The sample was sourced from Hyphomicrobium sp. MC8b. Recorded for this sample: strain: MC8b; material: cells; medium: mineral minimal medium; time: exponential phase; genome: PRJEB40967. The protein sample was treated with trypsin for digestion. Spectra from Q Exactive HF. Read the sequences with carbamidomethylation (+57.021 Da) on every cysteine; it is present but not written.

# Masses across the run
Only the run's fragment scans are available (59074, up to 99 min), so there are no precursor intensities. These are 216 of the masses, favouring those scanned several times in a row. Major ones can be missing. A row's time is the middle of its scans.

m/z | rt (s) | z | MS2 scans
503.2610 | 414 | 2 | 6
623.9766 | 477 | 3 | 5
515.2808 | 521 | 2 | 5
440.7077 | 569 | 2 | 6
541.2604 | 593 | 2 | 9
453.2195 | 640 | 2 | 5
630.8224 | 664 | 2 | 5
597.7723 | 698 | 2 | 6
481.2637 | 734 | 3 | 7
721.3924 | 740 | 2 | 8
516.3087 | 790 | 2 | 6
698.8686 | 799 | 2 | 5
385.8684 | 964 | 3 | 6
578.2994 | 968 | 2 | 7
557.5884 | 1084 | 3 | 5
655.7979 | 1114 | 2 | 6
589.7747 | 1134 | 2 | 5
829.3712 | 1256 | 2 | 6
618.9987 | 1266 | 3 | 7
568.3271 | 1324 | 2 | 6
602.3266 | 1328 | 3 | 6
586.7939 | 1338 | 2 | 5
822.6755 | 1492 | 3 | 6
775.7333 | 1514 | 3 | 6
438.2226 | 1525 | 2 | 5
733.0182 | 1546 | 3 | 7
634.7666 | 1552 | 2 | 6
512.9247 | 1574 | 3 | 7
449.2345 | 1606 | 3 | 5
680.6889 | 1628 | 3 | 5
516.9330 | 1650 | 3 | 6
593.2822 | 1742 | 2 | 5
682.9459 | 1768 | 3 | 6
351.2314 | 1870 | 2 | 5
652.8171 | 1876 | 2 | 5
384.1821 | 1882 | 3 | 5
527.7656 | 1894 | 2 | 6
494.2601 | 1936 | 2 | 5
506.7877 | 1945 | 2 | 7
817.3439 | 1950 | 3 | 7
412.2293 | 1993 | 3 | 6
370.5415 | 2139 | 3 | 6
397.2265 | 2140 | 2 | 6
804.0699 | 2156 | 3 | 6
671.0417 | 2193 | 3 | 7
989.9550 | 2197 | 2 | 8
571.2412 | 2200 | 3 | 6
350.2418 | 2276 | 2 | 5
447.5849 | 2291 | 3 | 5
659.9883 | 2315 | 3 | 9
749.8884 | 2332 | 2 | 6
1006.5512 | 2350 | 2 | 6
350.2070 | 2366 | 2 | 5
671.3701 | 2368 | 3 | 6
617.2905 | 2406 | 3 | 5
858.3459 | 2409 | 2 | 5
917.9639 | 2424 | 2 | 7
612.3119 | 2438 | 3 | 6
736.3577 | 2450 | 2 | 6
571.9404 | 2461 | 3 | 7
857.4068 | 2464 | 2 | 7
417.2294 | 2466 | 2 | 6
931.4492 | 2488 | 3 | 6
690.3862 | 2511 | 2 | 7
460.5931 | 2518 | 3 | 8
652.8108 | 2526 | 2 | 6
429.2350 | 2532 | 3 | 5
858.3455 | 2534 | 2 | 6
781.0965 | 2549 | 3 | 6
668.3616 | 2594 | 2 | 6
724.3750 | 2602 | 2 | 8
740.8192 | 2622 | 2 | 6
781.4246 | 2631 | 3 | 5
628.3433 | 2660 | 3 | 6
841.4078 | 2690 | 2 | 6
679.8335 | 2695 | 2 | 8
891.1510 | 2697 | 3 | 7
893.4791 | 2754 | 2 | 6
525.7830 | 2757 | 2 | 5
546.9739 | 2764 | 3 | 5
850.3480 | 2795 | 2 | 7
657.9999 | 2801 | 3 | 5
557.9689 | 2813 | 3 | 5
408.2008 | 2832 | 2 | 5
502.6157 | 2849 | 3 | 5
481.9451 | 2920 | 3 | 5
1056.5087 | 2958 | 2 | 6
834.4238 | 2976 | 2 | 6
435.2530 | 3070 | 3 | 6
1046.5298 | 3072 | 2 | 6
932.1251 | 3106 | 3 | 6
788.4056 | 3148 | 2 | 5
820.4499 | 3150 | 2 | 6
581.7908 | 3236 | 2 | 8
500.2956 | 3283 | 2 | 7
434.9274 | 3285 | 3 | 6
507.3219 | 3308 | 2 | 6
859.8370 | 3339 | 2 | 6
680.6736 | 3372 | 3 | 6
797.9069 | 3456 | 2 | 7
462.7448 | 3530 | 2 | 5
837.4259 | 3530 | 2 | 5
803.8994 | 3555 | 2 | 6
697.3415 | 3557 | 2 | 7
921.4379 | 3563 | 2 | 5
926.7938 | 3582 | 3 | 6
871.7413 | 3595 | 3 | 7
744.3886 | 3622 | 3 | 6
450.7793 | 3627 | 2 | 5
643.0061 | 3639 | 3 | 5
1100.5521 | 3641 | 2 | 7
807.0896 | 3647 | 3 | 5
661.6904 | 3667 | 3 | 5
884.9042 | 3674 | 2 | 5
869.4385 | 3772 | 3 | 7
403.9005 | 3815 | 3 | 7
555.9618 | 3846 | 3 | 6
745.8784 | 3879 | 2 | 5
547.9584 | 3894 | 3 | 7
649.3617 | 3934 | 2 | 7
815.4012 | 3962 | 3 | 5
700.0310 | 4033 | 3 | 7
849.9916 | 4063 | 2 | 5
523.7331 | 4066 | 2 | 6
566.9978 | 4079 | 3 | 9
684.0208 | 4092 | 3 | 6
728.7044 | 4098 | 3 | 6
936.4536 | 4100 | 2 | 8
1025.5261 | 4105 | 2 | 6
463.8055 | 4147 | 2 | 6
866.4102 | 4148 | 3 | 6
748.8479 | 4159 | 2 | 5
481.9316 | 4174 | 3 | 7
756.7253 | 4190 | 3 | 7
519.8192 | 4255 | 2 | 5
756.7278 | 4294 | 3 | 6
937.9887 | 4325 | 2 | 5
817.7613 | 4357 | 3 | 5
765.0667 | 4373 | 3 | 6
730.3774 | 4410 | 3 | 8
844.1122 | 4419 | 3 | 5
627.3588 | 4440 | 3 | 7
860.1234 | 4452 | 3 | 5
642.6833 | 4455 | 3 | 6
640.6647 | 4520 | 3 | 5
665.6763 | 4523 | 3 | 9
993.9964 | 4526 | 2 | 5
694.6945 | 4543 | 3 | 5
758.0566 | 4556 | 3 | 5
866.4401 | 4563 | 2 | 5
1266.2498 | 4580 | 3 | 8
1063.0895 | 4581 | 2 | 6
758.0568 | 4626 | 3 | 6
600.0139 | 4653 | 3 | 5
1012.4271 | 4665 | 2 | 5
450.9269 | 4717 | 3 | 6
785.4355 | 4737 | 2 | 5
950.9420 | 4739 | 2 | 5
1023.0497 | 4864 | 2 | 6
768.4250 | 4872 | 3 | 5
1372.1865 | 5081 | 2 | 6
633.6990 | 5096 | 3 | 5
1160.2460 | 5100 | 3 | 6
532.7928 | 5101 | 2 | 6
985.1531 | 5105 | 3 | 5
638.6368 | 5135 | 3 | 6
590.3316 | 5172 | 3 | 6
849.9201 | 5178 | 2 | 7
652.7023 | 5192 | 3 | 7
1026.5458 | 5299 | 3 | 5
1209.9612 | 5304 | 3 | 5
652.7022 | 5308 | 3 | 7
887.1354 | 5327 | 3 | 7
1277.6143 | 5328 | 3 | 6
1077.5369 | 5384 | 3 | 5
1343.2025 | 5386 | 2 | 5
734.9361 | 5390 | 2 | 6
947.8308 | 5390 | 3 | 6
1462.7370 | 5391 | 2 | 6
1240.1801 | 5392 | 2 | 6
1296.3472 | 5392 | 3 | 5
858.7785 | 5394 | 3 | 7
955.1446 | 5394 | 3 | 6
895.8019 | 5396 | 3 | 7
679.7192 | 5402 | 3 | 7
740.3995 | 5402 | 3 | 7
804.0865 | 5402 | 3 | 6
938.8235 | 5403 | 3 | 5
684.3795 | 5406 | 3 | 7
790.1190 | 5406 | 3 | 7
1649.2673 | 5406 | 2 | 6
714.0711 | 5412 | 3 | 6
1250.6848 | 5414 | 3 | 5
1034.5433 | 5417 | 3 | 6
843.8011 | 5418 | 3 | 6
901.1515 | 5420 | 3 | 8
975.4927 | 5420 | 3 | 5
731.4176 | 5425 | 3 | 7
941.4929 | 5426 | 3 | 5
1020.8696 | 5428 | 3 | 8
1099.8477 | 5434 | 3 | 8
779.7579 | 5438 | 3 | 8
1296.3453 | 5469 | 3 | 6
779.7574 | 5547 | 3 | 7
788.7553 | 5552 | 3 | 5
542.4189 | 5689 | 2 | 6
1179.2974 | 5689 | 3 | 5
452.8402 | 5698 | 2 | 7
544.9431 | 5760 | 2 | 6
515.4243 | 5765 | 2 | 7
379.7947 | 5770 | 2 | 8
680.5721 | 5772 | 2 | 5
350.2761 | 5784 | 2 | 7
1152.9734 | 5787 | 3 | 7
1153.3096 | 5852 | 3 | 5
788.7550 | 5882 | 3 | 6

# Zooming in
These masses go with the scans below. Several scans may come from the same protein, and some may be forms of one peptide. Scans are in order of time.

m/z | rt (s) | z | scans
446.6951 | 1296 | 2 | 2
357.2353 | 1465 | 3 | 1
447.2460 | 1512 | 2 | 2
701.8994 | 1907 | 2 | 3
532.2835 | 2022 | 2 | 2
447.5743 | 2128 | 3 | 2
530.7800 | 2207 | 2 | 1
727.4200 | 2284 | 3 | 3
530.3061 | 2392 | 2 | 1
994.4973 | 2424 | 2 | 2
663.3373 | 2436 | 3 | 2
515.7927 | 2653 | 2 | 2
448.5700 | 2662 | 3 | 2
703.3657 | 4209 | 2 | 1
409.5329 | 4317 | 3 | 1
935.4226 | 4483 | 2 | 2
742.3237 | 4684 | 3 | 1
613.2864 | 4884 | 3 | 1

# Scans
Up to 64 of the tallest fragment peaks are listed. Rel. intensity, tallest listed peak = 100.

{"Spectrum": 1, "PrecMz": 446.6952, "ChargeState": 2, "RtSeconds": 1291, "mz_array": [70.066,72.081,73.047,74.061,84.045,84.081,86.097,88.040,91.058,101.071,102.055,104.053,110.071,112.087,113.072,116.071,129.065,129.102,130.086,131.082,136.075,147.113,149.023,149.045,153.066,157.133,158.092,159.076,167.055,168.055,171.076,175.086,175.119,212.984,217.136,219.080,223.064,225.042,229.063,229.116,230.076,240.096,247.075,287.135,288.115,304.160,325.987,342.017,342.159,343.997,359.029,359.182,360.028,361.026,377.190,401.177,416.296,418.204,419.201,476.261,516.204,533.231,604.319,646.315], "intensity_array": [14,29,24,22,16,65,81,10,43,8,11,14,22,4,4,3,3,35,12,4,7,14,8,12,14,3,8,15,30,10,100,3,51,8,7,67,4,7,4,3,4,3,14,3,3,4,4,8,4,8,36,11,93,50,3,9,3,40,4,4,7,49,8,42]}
Peak identities:
- 84.045: imm. E-H2O
- 86.097: imm. L/I
- 88.040: a1
- 102.055: imm. E
- 104.053: imm. M
- 112.087: imm. R-NH3
- 158.092: y1-NH3
- 175.119: y1
- 219.080: a2
- 229.063: b2-H2O
- 247.075: b2
- 287.135: y2-NH3
- 304.160: y2
- 401.177: y3-NH3
- 418.204: y3
- 516.204: y4-NH3
- 533.231: y4
- 646.315: y5
Candidate sequences:
1) DMIDNER | 99%

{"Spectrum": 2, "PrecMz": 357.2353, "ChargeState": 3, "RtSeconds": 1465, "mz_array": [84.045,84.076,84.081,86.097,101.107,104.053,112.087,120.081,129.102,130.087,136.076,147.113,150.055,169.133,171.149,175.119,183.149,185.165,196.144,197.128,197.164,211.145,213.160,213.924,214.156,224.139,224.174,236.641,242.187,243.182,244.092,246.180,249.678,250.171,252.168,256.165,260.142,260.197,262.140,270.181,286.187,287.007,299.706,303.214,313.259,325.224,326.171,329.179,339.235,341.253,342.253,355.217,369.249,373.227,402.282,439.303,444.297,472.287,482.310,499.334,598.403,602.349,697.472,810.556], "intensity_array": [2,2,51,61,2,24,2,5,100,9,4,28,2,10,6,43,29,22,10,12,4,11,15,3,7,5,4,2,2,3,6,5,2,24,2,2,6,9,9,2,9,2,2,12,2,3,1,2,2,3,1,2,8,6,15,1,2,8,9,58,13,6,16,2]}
Peak identities:
- 84.081: imm. K-NH3
- 86.097: imm. L/I
- 101.107: imm. K
- 104.053: imm. M
- 112.087: imm. R-NH3
- 169.133: internal VP-CO
- 175.119: y1
- 185.165: internal IV-CO
- 197.128: internal VP
- 213.160: internal IV
- 242.187: internal KI
- 250.171: y4 2+
- 260.142: b2
- 286.187: b5 2+
- 299.706: y5 2+
- 303.214: y2
- 325.224: internal PVK
- 341.253: internal KIV
- 355.217: b3-H2O
- 373.227: b3
- 402.282: y3
- 482.310: y4-NH3
- 499.334: y4
- 598.403: y5
- 697.472: y6
- 810.556: y7
Candidate sequences:
1) MKIVVPVKR | 99%

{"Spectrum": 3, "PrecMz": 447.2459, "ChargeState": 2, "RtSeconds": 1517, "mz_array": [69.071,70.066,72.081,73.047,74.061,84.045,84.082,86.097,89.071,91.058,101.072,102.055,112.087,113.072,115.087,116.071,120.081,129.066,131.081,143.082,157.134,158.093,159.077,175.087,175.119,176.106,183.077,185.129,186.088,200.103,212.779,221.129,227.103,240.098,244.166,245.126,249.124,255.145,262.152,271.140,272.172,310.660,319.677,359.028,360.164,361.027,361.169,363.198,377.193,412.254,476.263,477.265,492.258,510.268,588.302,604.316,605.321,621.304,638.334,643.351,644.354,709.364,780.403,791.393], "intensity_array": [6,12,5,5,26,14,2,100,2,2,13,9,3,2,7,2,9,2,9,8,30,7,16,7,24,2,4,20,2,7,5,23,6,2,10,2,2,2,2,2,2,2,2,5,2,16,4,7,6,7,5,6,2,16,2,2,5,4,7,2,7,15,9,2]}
Peak identities:
- 86.097: imm. L/I
- 112.087: imm. R-NH3
- 157.134: a2
- 158.093: y1-NH3
- 175.119: y1
- 185.129: b2
- 310.660: y6-H2O 2+
- 621.304: y6-NH3
- 638.334: y6
- 709.364: y7
- 780.403: y8
Candidate sequences:
1) LAAAASAYR | 60%

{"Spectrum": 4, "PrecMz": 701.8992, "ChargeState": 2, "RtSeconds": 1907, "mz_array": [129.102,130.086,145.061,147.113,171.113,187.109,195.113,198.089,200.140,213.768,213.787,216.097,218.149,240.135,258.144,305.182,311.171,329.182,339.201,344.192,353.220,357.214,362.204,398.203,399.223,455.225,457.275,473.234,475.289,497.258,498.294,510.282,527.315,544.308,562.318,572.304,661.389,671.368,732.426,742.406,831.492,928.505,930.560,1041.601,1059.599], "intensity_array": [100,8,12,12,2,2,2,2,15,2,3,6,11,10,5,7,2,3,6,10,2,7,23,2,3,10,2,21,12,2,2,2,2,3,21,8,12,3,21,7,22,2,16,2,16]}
Peak identities:
- 129.102: y1-H2O
- 130.086: y1-NH3
- 145.061: b2
- 147.113: y1
- 171.113: internal VA
- 187.109: internal VS
- 198.089: b3-H2O
- 200.140: y2-H2O
- 216.097: b3
- 218.149: y2
- 240.135: internal KE-H2O
- 258.144: internal KE
- 305.182: y3
- 311.171: internal AKE-H2O
- 329.182: internal AKE
- 339.201: internal KEV-H2O
- 344.192: b4
- 357.214: internal KEV
- 362.204: y4
- 399.223: internal EVVA
- 455.225: b5-H2O
- 457.275: y5-H2O
- 473.234: b5
- 475.289: y5
- 544.308: y6-H2O
- 562.318: y6
- 572.304: b6
- 661.389: y7
- 671.368: b7
- 732.426: y8
- 742.406: b8
- 831.492: y9
- 928.505: b10
- 930.560: y10
- 1041.601: b11
- 1059.599: y11
Candidate sequences:
1) SGAKEVVAVSIGSAK | 99%

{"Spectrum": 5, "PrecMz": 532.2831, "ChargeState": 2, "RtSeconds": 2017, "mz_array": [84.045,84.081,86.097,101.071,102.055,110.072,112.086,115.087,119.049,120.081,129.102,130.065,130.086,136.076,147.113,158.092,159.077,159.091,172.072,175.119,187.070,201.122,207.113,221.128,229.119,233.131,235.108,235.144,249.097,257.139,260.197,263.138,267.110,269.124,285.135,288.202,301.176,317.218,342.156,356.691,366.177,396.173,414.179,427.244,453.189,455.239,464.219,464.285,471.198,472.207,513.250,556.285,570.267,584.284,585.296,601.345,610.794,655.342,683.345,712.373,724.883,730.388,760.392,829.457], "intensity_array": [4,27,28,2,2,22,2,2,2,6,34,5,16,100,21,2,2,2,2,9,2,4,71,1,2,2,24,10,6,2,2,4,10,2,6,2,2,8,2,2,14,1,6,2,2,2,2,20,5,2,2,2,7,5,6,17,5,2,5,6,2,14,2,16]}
Peak identities:
- 84.045: imm. E-H2O
- 84.081: imm. K-NH3
- 86.097: imm. L/I
- 102.055: imm. E
- 110.072: imm. H
- 120.081: imm. F
- 129.102: y1-H2O
- 130.086: y1-NH3
- 136.076: imm. Y
- 147.113: y1
- 201.122: internal VE-CO
- 207.113: a2
- 229.119: internal VE
- 235.108: b2
- 235.144: internal YV-CO
- 249.097: internal EH-H2O
- 257.139: internal HF-CO
- 260.197: y2
- 263.138: internal YV
- 267.110: internal EH
- 285.135: internal HF
- 301.176: y5 2+
- 317.218: y3
- 342.156: internal HFG
- 356.691: y6-H2O 2+
- 366.177: internal VEH
- 414.179: internal EHF
- 455.239: internal HFGI
- 464.285: y4
- 471.198: internal EHFG
- 601.345: y5
- 712.373: y6-H2O
- 730.388: y6
- 829.457: y7
Candidate sequences:
1) AYVEHFGIK | 99%

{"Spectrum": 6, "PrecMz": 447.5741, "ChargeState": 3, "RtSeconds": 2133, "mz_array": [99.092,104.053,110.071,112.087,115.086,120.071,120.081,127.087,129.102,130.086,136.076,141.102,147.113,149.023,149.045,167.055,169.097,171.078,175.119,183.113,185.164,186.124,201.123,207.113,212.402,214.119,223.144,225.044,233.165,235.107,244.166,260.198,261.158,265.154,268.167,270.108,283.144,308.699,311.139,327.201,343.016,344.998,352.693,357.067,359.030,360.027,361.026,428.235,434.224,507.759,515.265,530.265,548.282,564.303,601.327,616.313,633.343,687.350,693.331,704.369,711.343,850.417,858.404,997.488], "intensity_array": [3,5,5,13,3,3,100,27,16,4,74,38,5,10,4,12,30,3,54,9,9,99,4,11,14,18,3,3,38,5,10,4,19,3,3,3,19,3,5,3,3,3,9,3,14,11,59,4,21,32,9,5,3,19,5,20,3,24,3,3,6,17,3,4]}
Peak identities:
- 112.087: imm. R-NH3
- 120.081: imm. F
- 136.076: imm. Y
- 175.119: y1
- 186.124: a2
- 207.113: internal YA-CO
- 214.119: b2
- 233.165: internal IF-CO
- 235.107: internal YA
- 261.158: internal IF
- 283.144: internal FY-CO
- 311.139: internal FY
- 327.201: b3
- 352.693: y6 2+
- 428.235: y3-NH3
- 434.224: y7 2+
- 507.759: y8 2+
- 515.265: y4-NH3
- 564.303: y9 2+
- 616.313: y5-NH3
- 633.343: y5
- 687.350: y6-NH3
- 850.417: y7-NH3
- 997.488: y8-NH3
Candidate sequences:
1) NVIFYATSNRR | 50%
2) NVLFYATSNRR | 50%
I/L variants: identical fragment masses.

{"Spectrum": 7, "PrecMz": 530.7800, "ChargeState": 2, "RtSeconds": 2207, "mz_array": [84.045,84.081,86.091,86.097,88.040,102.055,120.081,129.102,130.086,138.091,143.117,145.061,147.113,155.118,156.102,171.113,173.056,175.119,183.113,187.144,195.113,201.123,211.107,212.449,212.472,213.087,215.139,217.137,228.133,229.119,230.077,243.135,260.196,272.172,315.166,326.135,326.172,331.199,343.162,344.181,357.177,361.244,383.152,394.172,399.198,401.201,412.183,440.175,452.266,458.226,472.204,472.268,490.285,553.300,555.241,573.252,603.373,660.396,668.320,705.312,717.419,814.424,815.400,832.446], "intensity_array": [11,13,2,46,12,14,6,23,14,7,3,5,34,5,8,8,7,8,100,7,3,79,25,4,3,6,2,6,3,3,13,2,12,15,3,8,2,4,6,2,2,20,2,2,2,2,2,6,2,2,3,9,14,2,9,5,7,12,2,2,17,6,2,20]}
Peak identities:
- 84.045: imm. E-H2O
- 84.081: imm. K-NH3
- 86.097: imm. L/I
- 88.040: imm. D
- 102.055: a1
- 129.102: y1-H2O
- 130.086: y1-NH3
- 143.117: internal GL-CO
- 145.061: internal DG-CO
- 147.113: y1
- 171.113: internal GL
- 173.056: internal DG
- 187.144: internal TI-CO
- 201.123: a2
- 211.107: b2-H2O
- 215.139: internal TI
- 228.133: internal GGL
- 229.119: b2
- 230.077: internal DGG
- 243.135: internal LE
- 260.196: y2
- 326.135: b3-H2O
- 326.172: internal LET-H2O
- 343.162: internal DGGL
- 344.181: internal LET
- 357.177: internal GGLE
- 361.244: y3
- 383.152: b4-H2O
- 401.201: internal GLET
- 440.175: b5-H2O
- 472.268: y4-H2O
- 490.285: y4
- 603.373: y5
- 660.396: y6
- 717.419: y7
- 814.424: y8-H2O
- 815.400: y8-NH3
- 832.446: y8
Candidate sequences:
1) EVDGGLETIK | 99%

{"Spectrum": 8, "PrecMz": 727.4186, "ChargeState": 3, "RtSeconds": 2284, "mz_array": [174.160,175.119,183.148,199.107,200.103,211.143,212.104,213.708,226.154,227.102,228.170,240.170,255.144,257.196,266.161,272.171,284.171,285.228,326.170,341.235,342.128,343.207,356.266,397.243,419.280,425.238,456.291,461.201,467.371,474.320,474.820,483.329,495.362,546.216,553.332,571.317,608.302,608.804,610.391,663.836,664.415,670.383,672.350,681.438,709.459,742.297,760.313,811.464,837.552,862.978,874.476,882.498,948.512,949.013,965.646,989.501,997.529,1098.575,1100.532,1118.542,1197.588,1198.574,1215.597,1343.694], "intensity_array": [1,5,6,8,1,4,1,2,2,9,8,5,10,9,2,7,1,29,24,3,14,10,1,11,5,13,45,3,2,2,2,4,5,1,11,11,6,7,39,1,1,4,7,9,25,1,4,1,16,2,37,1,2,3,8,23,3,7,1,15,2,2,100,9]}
Peak identities:
- 175.119: y1
- 183.148: internal PL-CO
- 199.107: internal PE-CO
- 211.143: internal PL
- 226.154: internal KP
- 227.102: internal PE
- 228.170: internal VK
- 240.170: internal K[+14.0157]P
- 255.144: y2-NH3
- 257.196: internal KK
- 272.171: y2
- 285.228: b2
- 326.170: internal PLD
- 342.128: internal PED
- 343.207: y3
- 356.266: internal VKK
- 419.280: b7 2+
- 425.238: internal PLDV
- 456.291: y4
- 467.371: a4
- 474.320: b8-H2O 2+
- 474.820: b8-H2O 2+ isotope
- 483.329: b8 2+
- 495.362: b4
- 546.216: internal PEDFG
- 553.332: internal PLDVK
- 571.317: y5
- 608.302: y11 2+
- 608.804: y11 2+ isotope
- 610.391: b5
- 663.836: y12-NH3 2+
- 670.383: y6
- 672.350: y12 2+
- 709.459: b6
- 837.552: b7
- 862.978: b15 2+
- 874.476: y8
- 948.512: y17 2+
- 949.013: y17 2+ isotope
- 965.646: b8
- 989.501: y9
- 1100.532: y10-H2O
- 1118.542: y10
- 1197.588: y11-H2O
- 1198.574: y11-NH3
- 1215.597: y11
- 1343.694: y12
Candidate sequences:
1) K[+14.0157]K[+14.0157]PLDVKKPEDFGVDIAPR | 90%

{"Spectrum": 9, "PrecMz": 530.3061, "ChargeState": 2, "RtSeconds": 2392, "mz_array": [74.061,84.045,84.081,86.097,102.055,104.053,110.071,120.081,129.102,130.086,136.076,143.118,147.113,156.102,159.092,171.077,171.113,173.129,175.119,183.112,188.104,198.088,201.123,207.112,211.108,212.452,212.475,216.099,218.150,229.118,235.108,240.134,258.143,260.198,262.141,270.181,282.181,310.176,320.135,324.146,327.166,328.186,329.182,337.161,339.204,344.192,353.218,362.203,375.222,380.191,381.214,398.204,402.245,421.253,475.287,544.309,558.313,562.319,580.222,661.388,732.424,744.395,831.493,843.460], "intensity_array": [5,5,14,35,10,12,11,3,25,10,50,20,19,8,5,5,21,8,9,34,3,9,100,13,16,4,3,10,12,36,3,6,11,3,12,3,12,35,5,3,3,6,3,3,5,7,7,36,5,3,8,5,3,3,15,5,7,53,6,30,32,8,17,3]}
Relative to scan 4, the neutral mass is about 343.19 Da lighter. Recurring here: that scan's y1, y2, y4, y5, y6, y7, y8 and y9. Shifted by that mass: scan 4's b6 to 229.118 (b2 here), b7 to 328.186 (b3 here).
Peak identities:
- 84.045: imm. E-H2O
- 84.081: imm. K-NH3
- 86.097: imm. L/I
- 102.055: a1
- 129.102: y1-H2O
- 130.086: y1-NH3
- 143.118: internal VA-CO
- 147.113: y1
- 171.113: internal VA
- 198.088: internal GSA-H2O
- 201.123: a2
- 211.108: b2-H2O
- 216.099: internal GSA
- 218.150: y2
- 229.118: b2
- 240.134: internal AVS-H2O
- 258.143: internal AVS
- 270.181: internal VVA
- 310.176: b3-H2O
- 328.186: b3
- 329.182: internal IGSA
- 344.192: y4-H2O
- 362.203: y4
- 381.214: b4-H2O
- 475.287: y5
- 544.309: y6-H2O
- 562.319: y6
- 661.388: y7
- 732.424: y8
- 831.493: y9
Candidate sequences:
1) EVVAVSIGSAK | 99%

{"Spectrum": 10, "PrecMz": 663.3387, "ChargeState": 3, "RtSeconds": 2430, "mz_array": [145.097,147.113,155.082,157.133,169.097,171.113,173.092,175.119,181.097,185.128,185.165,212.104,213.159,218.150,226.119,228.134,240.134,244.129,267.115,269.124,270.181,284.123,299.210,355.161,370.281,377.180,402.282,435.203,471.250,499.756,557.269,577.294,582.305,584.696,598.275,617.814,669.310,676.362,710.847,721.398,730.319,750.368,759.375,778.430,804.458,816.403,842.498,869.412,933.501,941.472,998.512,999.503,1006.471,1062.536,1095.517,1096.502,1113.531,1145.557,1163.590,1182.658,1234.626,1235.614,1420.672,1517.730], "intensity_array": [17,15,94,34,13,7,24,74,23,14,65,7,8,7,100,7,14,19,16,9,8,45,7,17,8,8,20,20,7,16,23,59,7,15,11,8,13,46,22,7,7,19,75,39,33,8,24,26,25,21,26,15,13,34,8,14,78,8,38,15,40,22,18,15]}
Peak identities:
- 145.097: a2
- 155.082: b2-H2O
- 157.133: internal AI-CO
- 173.092: b2
- 175.119: y1
- 185.128: internal AI
- 212.104: internal NP
- 226.119: b3-H2O
- 228.134: internal IN
- 244.129: b3
- 269.124: internal NPG
- 284.123: internal PGE
- 355.161: internal PGEA
- 377.180: y3
- 471.250: b5
- 577.294: y5
- 582.305: y10 2+
- 617.814: y11 2+
- 676.362: y6
- 710.847: y13 2+
- 750.368: y14-H2O 2+
- 759.375: y14 2+
- 804.458: y7
- 816.403: y15 2+
- 933.501: y8
- 1062.536: y9
- 1163.590: y10
- 1234.626: y11
- 1420.672: y13
- 1517.730: y14
Candidate sequences:
1) ATAINPGEATEEKVSLSDR | 99%

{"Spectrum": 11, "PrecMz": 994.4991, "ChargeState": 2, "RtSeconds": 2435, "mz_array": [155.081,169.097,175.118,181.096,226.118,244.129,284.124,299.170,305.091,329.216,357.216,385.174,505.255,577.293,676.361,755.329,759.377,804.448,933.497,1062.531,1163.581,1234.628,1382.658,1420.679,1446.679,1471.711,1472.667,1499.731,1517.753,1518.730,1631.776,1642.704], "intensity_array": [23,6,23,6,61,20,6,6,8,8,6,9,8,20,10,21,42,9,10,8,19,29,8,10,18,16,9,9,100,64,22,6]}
The same neutral mass as scan 10, at another charge and at about the same time. The peaks in common include that scan's y7, y8, y9, y10, y11, y13, y14 and y14 2+.
Peak identities:
- 155.081: b2-H2O
- 175.118: y1
- 226.118: b3-H2O
- 244.129: b3
- 284.124: internal PGE
- 299.170: internal AIN
- 329.216: a4
- 357.216: b4
- 577.293: y5
- 676.361: y6
- 759.377: y14 2+
- 804.448: y7
- 933.497: y8
- 1062.531: y9
- 1163.581: y10
- 1234.628: y11
- 1420.679: y13
- 1499.731: y14-H2O
- 1517.753: y14
- 1631.776: y15
Candidate sequences:
1) ATAINPGEATEEKVSLSDR | 99%

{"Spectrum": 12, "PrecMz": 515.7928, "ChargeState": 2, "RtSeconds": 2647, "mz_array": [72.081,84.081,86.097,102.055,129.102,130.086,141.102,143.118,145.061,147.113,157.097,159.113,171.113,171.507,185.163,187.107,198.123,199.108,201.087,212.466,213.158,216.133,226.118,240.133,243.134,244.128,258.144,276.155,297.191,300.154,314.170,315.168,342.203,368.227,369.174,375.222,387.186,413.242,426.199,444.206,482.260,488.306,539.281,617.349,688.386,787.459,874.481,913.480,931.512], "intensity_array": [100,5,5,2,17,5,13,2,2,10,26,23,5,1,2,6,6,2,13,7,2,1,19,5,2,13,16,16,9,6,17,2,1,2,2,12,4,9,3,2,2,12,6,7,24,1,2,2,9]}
Peak identities:
- 72.081: imm. V
- 84.081: imm. K-NH3
- 86.097: imm. L/I
- 102.055: imm. E
- 129.102: a2
- 130.086: y1-NH3
- 143.118: internal VA-CO
- 145.061: internal GS
- 147.113: y1
- 157.097: b2
- 159.113: internal SV-CO
- 171.113: internal VA
- 185.163: internal LV-CO
- 187.107: internal SV
- 201.087: internal AE
- 213.158: internal LV
- 216.133: a3
- 226.118: b3-H2O
- 243.134: internal EL
- 244.128: b3
- 258.144: y2-H2O
- 276.155: y2
- 300.154: internal VAE
- 314.170: internal AEL
- 315.168: internal GSVA
- 342.203: internal ELV
- 375.222: y3
- 387.186: internal SVAE
- 413.242: internal VAEL
- 488.306: y4
- 617.349: y5
- 688.386: y6
- 787.459: y7
- 874.481: y8
- 931.512: y9
Candidate sequences:
1) VGSVAELVQ[+0.9840]K | 99%

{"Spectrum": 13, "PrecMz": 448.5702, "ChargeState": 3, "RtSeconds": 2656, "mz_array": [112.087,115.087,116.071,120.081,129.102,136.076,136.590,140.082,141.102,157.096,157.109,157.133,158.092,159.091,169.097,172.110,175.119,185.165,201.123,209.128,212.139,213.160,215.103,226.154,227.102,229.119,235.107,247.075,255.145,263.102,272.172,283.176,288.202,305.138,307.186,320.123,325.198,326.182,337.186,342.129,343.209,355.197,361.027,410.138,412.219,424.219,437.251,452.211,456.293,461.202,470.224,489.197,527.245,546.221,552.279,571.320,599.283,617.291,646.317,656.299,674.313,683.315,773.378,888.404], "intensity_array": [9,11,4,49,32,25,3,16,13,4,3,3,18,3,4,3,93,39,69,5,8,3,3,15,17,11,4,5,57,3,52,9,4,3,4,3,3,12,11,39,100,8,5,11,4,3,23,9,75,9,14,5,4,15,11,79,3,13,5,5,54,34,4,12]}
Relative to scan 8, the neutral mass is about 836.55 Da lighter. Shared peaks include that scan's y1, y2, y3, y4 and y5.
Peak identities:
- 112.087: imm. R-NH3
- 120.081: imm. F
- 129.102: internal GV-CO
- 136.590: y2 2+
- 157.096: internal GV
- 157.109: y1-H2O
- 158.092: y1-NH3
- 169.097: b3-H2O 2+
- 172.110: y3 2+
- 175.119: y1
- 201.123: internal DI-CO
- 209.128: b2-NH3
- 215.103: internal VD
- 226.154: b2
- 227.102: b4-NH3 2+
- 229.119: internal DI
- 235.107: internal DF-CO
- 255.145: y2-NH3
- 263.102: internal DF
- 272.172: y2
- 320.123: internal DFG
- 325.198: y3-H2O
- 326.182: y3-NH3
- 337.186: b3-H2O
- 342.129: internal PED
- 343.209: y3
- 355.197: b3
- 452.211: b4-H2O
- 456.293: y4
- 470.224: b4
- 489.197: internal PEDF
- 546.221: internal PEDFG
- 571.320: y5
- 599.283: b5-H2O
- 617.291: b5
- 646.317: a6
- 656.299: b6-H2O
- 674.313: b6
- 773.378: b7
- 888.404: b8
Candidate sequences:
1) KPEDFGVDIAPR | 99%

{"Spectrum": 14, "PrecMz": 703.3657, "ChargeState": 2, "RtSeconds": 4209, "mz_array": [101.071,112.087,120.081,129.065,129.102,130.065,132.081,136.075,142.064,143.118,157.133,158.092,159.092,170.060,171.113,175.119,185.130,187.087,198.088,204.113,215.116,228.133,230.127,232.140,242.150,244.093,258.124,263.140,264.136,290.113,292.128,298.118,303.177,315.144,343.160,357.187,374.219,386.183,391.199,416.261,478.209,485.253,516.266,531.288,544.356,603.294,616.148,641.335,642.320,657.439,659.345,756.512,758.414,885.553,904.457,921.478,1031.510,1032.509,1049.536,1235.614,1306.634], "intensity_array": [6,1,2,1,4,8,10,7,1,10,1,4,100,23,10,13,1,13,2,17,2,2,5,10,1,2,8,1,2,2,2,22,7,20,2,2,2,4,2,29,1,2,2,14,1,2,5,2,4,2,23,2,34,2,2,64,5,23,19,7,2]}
Peak identities:
- 101.071: imm. Q
- 112.087: imm. R-NH3
- 129.065: internal AG
- 136.075: imm. Y
- 143.118: a2
- 157.133: internal LA-CO
- 158.092: y1-NH3
- 159.092: imm. W
- 171.113: b2
- 175.119: y1
- 185.130: internal LA
- 215.116: y2-NH3
- 228.133: internal VQ
- 230.127: internal AW-CO
- 232.140: y2
- 242.150: internal LAG
- 244.093: internal QD
- 258.124: internal AW
- 263.140: internal YV
- 264.136: internal QY-CO
- 292.128: internal QY
- 303.177: y3
- 315.144: internal WQ
- 343.160: internal VQD
- 357.187: b3
- 386.183: internal AWQ
- 391.199: internal QYV
- 416.261: y4
- 478.209: internal WQY
- 485.253: b4
- 516.266: y9-H2O 2+
- 531.288: y5
- 641.335: y6-H2O
- 642.320: y6-NH3
- 659.345: y6
- 758.414: y7
- 904.457: y8-NH3
- 921.478: y8
- 1032.509: y9-NH3
- 1049.536: y9
- 1235.614: y10
Candidate sequences:
1) VAWQYVQDLAGR | 99%

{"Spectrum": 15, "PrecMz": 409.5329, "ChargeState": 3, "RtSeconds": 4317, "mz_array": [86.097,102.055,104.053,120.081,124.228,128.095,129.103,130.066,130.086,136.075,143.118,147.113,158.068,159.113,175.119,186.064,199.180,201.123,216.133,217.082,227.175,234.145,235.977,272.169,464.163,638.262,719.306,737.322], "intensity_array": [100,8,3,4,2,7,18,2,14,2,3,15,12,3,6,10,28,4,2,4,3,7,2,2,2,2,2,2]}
Peak identities: no assignments
Candidate sequences: unassigned

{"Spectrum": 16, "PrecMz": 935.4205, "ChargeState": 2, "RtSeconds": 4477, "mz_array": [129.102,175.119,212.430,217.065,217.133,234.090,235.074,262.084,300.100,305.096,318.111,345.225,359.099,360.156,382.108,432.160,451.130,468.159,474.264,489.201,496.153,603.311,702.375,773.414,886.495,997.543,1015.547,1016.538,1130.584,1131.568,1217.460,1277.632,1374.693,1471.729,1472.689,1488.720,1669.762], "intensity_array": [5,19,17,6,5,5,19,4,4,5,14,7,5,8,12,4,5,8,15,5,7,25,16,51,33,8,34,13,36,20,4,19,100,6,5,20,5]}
Peak identities:
- 175.119: y1
- 217.065: b2-H2O
- 234.090: internal M[+15.9949]N-CO
- 235.074: b2
- 262.084: internal M[+15.9949]N
- 318.111: b3-CH4SO
- 345.225: y3
- 360.156: internal PFD
- 382.108: b3
- 468.159: a4
- 474.264: y4
- 489.201: internal PFDE
- 496.153: b4
- 603.311: y5
- 702.375: y6
- 773.414: y7
- 886.495: y8
- 997.543: y9-H2O
- 1015.547: y9
- 1130.584: y10
- 1277.632: y11
- 1374.693: y12
- 1471.729: y13-NH3
- 1488.720: y13
Candidate sequences:
1) M[+15.9949]SM[+15.9949]NPFDEIAVEEAVR | 99%

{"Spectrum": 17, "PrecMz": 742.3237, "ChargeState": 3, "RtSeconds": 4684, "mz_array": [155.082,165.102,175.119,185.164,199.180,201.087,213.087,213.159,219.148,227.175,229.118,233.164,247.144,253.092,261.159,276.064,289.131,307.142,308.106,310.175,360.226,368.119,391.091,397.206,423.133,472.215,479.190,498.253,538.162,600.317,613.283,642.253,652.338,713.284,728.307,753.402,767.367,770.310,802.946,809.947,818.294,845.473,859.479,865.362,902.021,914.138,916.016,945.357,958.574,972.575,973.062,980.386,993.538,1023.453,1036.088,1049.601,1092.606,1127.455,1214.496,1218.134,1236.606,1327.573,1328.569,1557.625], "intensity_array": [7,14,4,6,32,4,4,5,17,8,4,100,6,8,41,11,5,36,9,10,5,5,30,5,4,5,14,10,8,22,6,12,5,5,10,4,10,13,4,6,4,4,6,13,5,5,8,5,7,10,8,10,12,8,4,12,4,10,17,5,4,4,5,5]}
Peak identities:
- 185.164: internal IV-CO
- 213.159: internal IV
- 219.148: internal VF-CO
- 229.118: internal DL
- 233.164: a2
- 247.144: internal VF
- 253.092: internal DH
- 261.159: b2
- 276.064: internal CD
- 307.142: y5 2+
- 308.106: internal FC
- 310.175: y2
- 360.226: b3
- 368.119: internal DHD
- 391.091: internal CDD
- 397.206: y3
- 423.133: internal FCD
- 498.253: y4
- 613.283: y5
- 713.284: y12-NH3 2+
- 728.307: y6
- 770.310: y13-H2O 2+
- 865.362: y7
- 980.386: y8
- 1127.455: y9
- 1214.496: y10
- 1327.573: y11
- 1328.569: y11 isotope
- 1557.625: y13
Candidate sequences:
1) FIVFCDDLSFDHDDTSYK as its M+1 isotope | 99%

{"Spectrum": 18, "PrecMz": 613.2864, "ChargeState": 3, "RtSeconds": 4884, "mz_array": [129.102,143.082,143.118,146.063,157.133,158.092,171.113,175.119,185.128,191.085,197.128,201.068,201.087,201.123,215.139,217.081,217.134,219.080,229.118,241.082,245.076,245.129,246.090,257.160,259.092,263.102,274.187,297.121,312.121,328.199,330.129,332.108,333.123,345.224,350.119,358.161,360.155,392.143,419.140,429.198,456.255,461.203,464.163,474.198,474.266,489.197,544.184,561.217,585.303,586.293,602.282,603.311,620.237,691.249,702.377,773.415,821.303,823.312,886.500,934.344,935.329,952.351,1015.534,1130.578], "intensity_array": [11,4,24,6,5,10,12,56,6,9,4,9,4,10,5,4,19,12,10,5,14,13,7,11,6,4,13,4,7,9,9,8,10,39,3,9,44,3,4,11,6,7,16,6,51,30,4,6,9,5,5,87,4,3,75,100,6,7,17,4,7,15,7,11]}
Compared with scan 16, this peptide measures about 31.99 Da lighter. The peaks in common include that scan's y3, y4, y5, y6, y7, y8, y9 and y10. Moved by the same mass: that scan's b3 to 350.119, b4 to 464.163.
Peak identities:
- 143.118: internal AV-CO
- 157.133: internal IA-CO
- 158.092: y1-NH3
- 171.113: internal AV
- 175.119: y1
- 185.128: internal IA
- 191.085: a2
- 201.068: b2-H2O
- 201.087: internal EA
- 201.123: internal VE-CO
- 217.081: internal DE-CO
- 217.134: internal PF-CO
- 219.080: b2
- 229.118: internal VE
- 241.082: internal EE-H2O
- 245.076: internal DE
- 245.129: internal PF
- 246.090: internal MN
- 257.160: y2-NH3
- 259.092: internal EE
- 263.102: internal FD
- 274.187: y2
- 312.121: internal EEA-H2O
- 328.199: y3-NH3
- 330.129: internal EEA
- 332.108: b3-H2O
- 333.123: internal SMN
- 345.224: y3
- 350.119: b3
- 358.161: internal DEI
- 360.155: internal PFD
- 392.143: internal FDE
- 429.198: internal DEIA
- 456.255: y4-H2O
- 464.163: b4
- 474.198: internal NPFD
- 474.266: y4
- 489.197: internal PFDE
- 544.184: b5-NH3
- 561.217: b5
- 585.303: y5-H2O
- 602.282: internal PFDEI
- 603.311: y5
- 702.377: y6
- 773.415: y7
- 823.312: b7
- 886.500: y8
- 934.344: b8-H2O
- 935.329: b8-NH3
- 952.351: b8
- 1015.534: y9
- 1130.578: y10
Candidate sequences:
1) MSMNPFDEIAVEEAVR | 99%

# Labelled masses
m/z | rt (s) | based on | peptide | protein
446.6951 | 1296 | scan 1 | DMIDNER | Uncharacterized protein (A0A1I7NEM2)
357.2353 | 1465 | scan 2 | MKIVVPVKR | Electron transfer flavoprotein subunit beta (A0A1I7NU64)
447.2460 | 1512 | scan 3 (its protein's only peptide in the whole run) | LAAAASAYR (uncertain) | Glycerophosphoryl diester phosphodiesterase (N0B8V6), if the peptide is right (rests on one peptide)
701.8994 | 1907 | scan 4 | SGAKEVVAVSIGSAK | Electron transfer flavoprotein subunit beta (A0A1I7NU64)
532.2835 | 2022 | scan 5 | AYVEHFGIK | Uncharacterized protein (A0A1I7NEM2)
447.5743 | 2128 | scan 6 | NVIFYATSNRR (I or L uncertain) | Uncharacterized protein (A0A1I7NEM2)
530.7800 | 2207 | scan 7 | EVDGGLETIK | Electron transfer flavoprotein subunit beta (A0A1I7NU64)
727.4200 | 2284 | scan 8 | K[+14.0157]K[+14.0157]PLDVKKPEDFGVDIAPR | Electron transfer flavoprotein subunit beta (A0A1I7NU64)
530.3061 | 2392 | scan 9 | EVVAVSIGSAK | Electron transfer flavoprotein subunit beta (A0A1I7NU64)
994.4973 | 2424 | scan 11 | ATAINPGEATEEKVSLSDR | Uncharacterized protein (A0A1I7NEM2)
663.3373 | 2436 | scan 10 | ATAINPGEATEEKVSLSDR | Uncharacterized protein (A0A1I7NEM2)
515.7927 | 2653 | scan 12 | VGSVAELVQ[+0.9840]K | a variant or close relative of Electron transfer flavoprotein subunit beta (A0A1I7NU64)
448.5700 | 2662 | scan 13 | KPEDFGVDIAPR | Electron transfer flavoprotein subunit beta (A0A1I7NU64)
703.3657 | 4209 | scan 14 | VAWQYVQDLAGR | Uncharacterized protein (A0A1I7NEM2)
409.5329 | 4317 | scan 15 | unlabelled | -
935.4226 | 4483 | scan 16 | M[+15.9949]SM[+15.9949]NPFDEIAVEEAVR | a variant or close relative of Electron transfer flavoprotein subunit beta (A0A1I7NU64)
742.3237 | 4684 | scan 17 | FIVFCDDLSFDHDDTSYK as its M+1 isotope | a variant or close relative of Uncharacterized protein (A0A1I7NEM2)
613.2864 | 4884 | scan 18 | MSMNPFDEIAVEEAVR | a variant or close relative of Electron transfer flavoprotein subunit beta (A0A1I7NU64)

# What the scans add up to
- Scans 1, 5, 6, 10, 11, 14 and 17: 6 peptides of Uncharacterized protein (SAMN04488557_1813, A0A1I7NEM2, Hyphomicrobium facile) or of its close relatives.
- Scans 2, 4, 7, 8, 9, 12, 13, 16 and 18: 8 peptides of Electron transfer flavoprotein subunit beta (SAMN04488557_3624, A0A1I7NU64, Hyphomicrobium facile) or of its close relatives.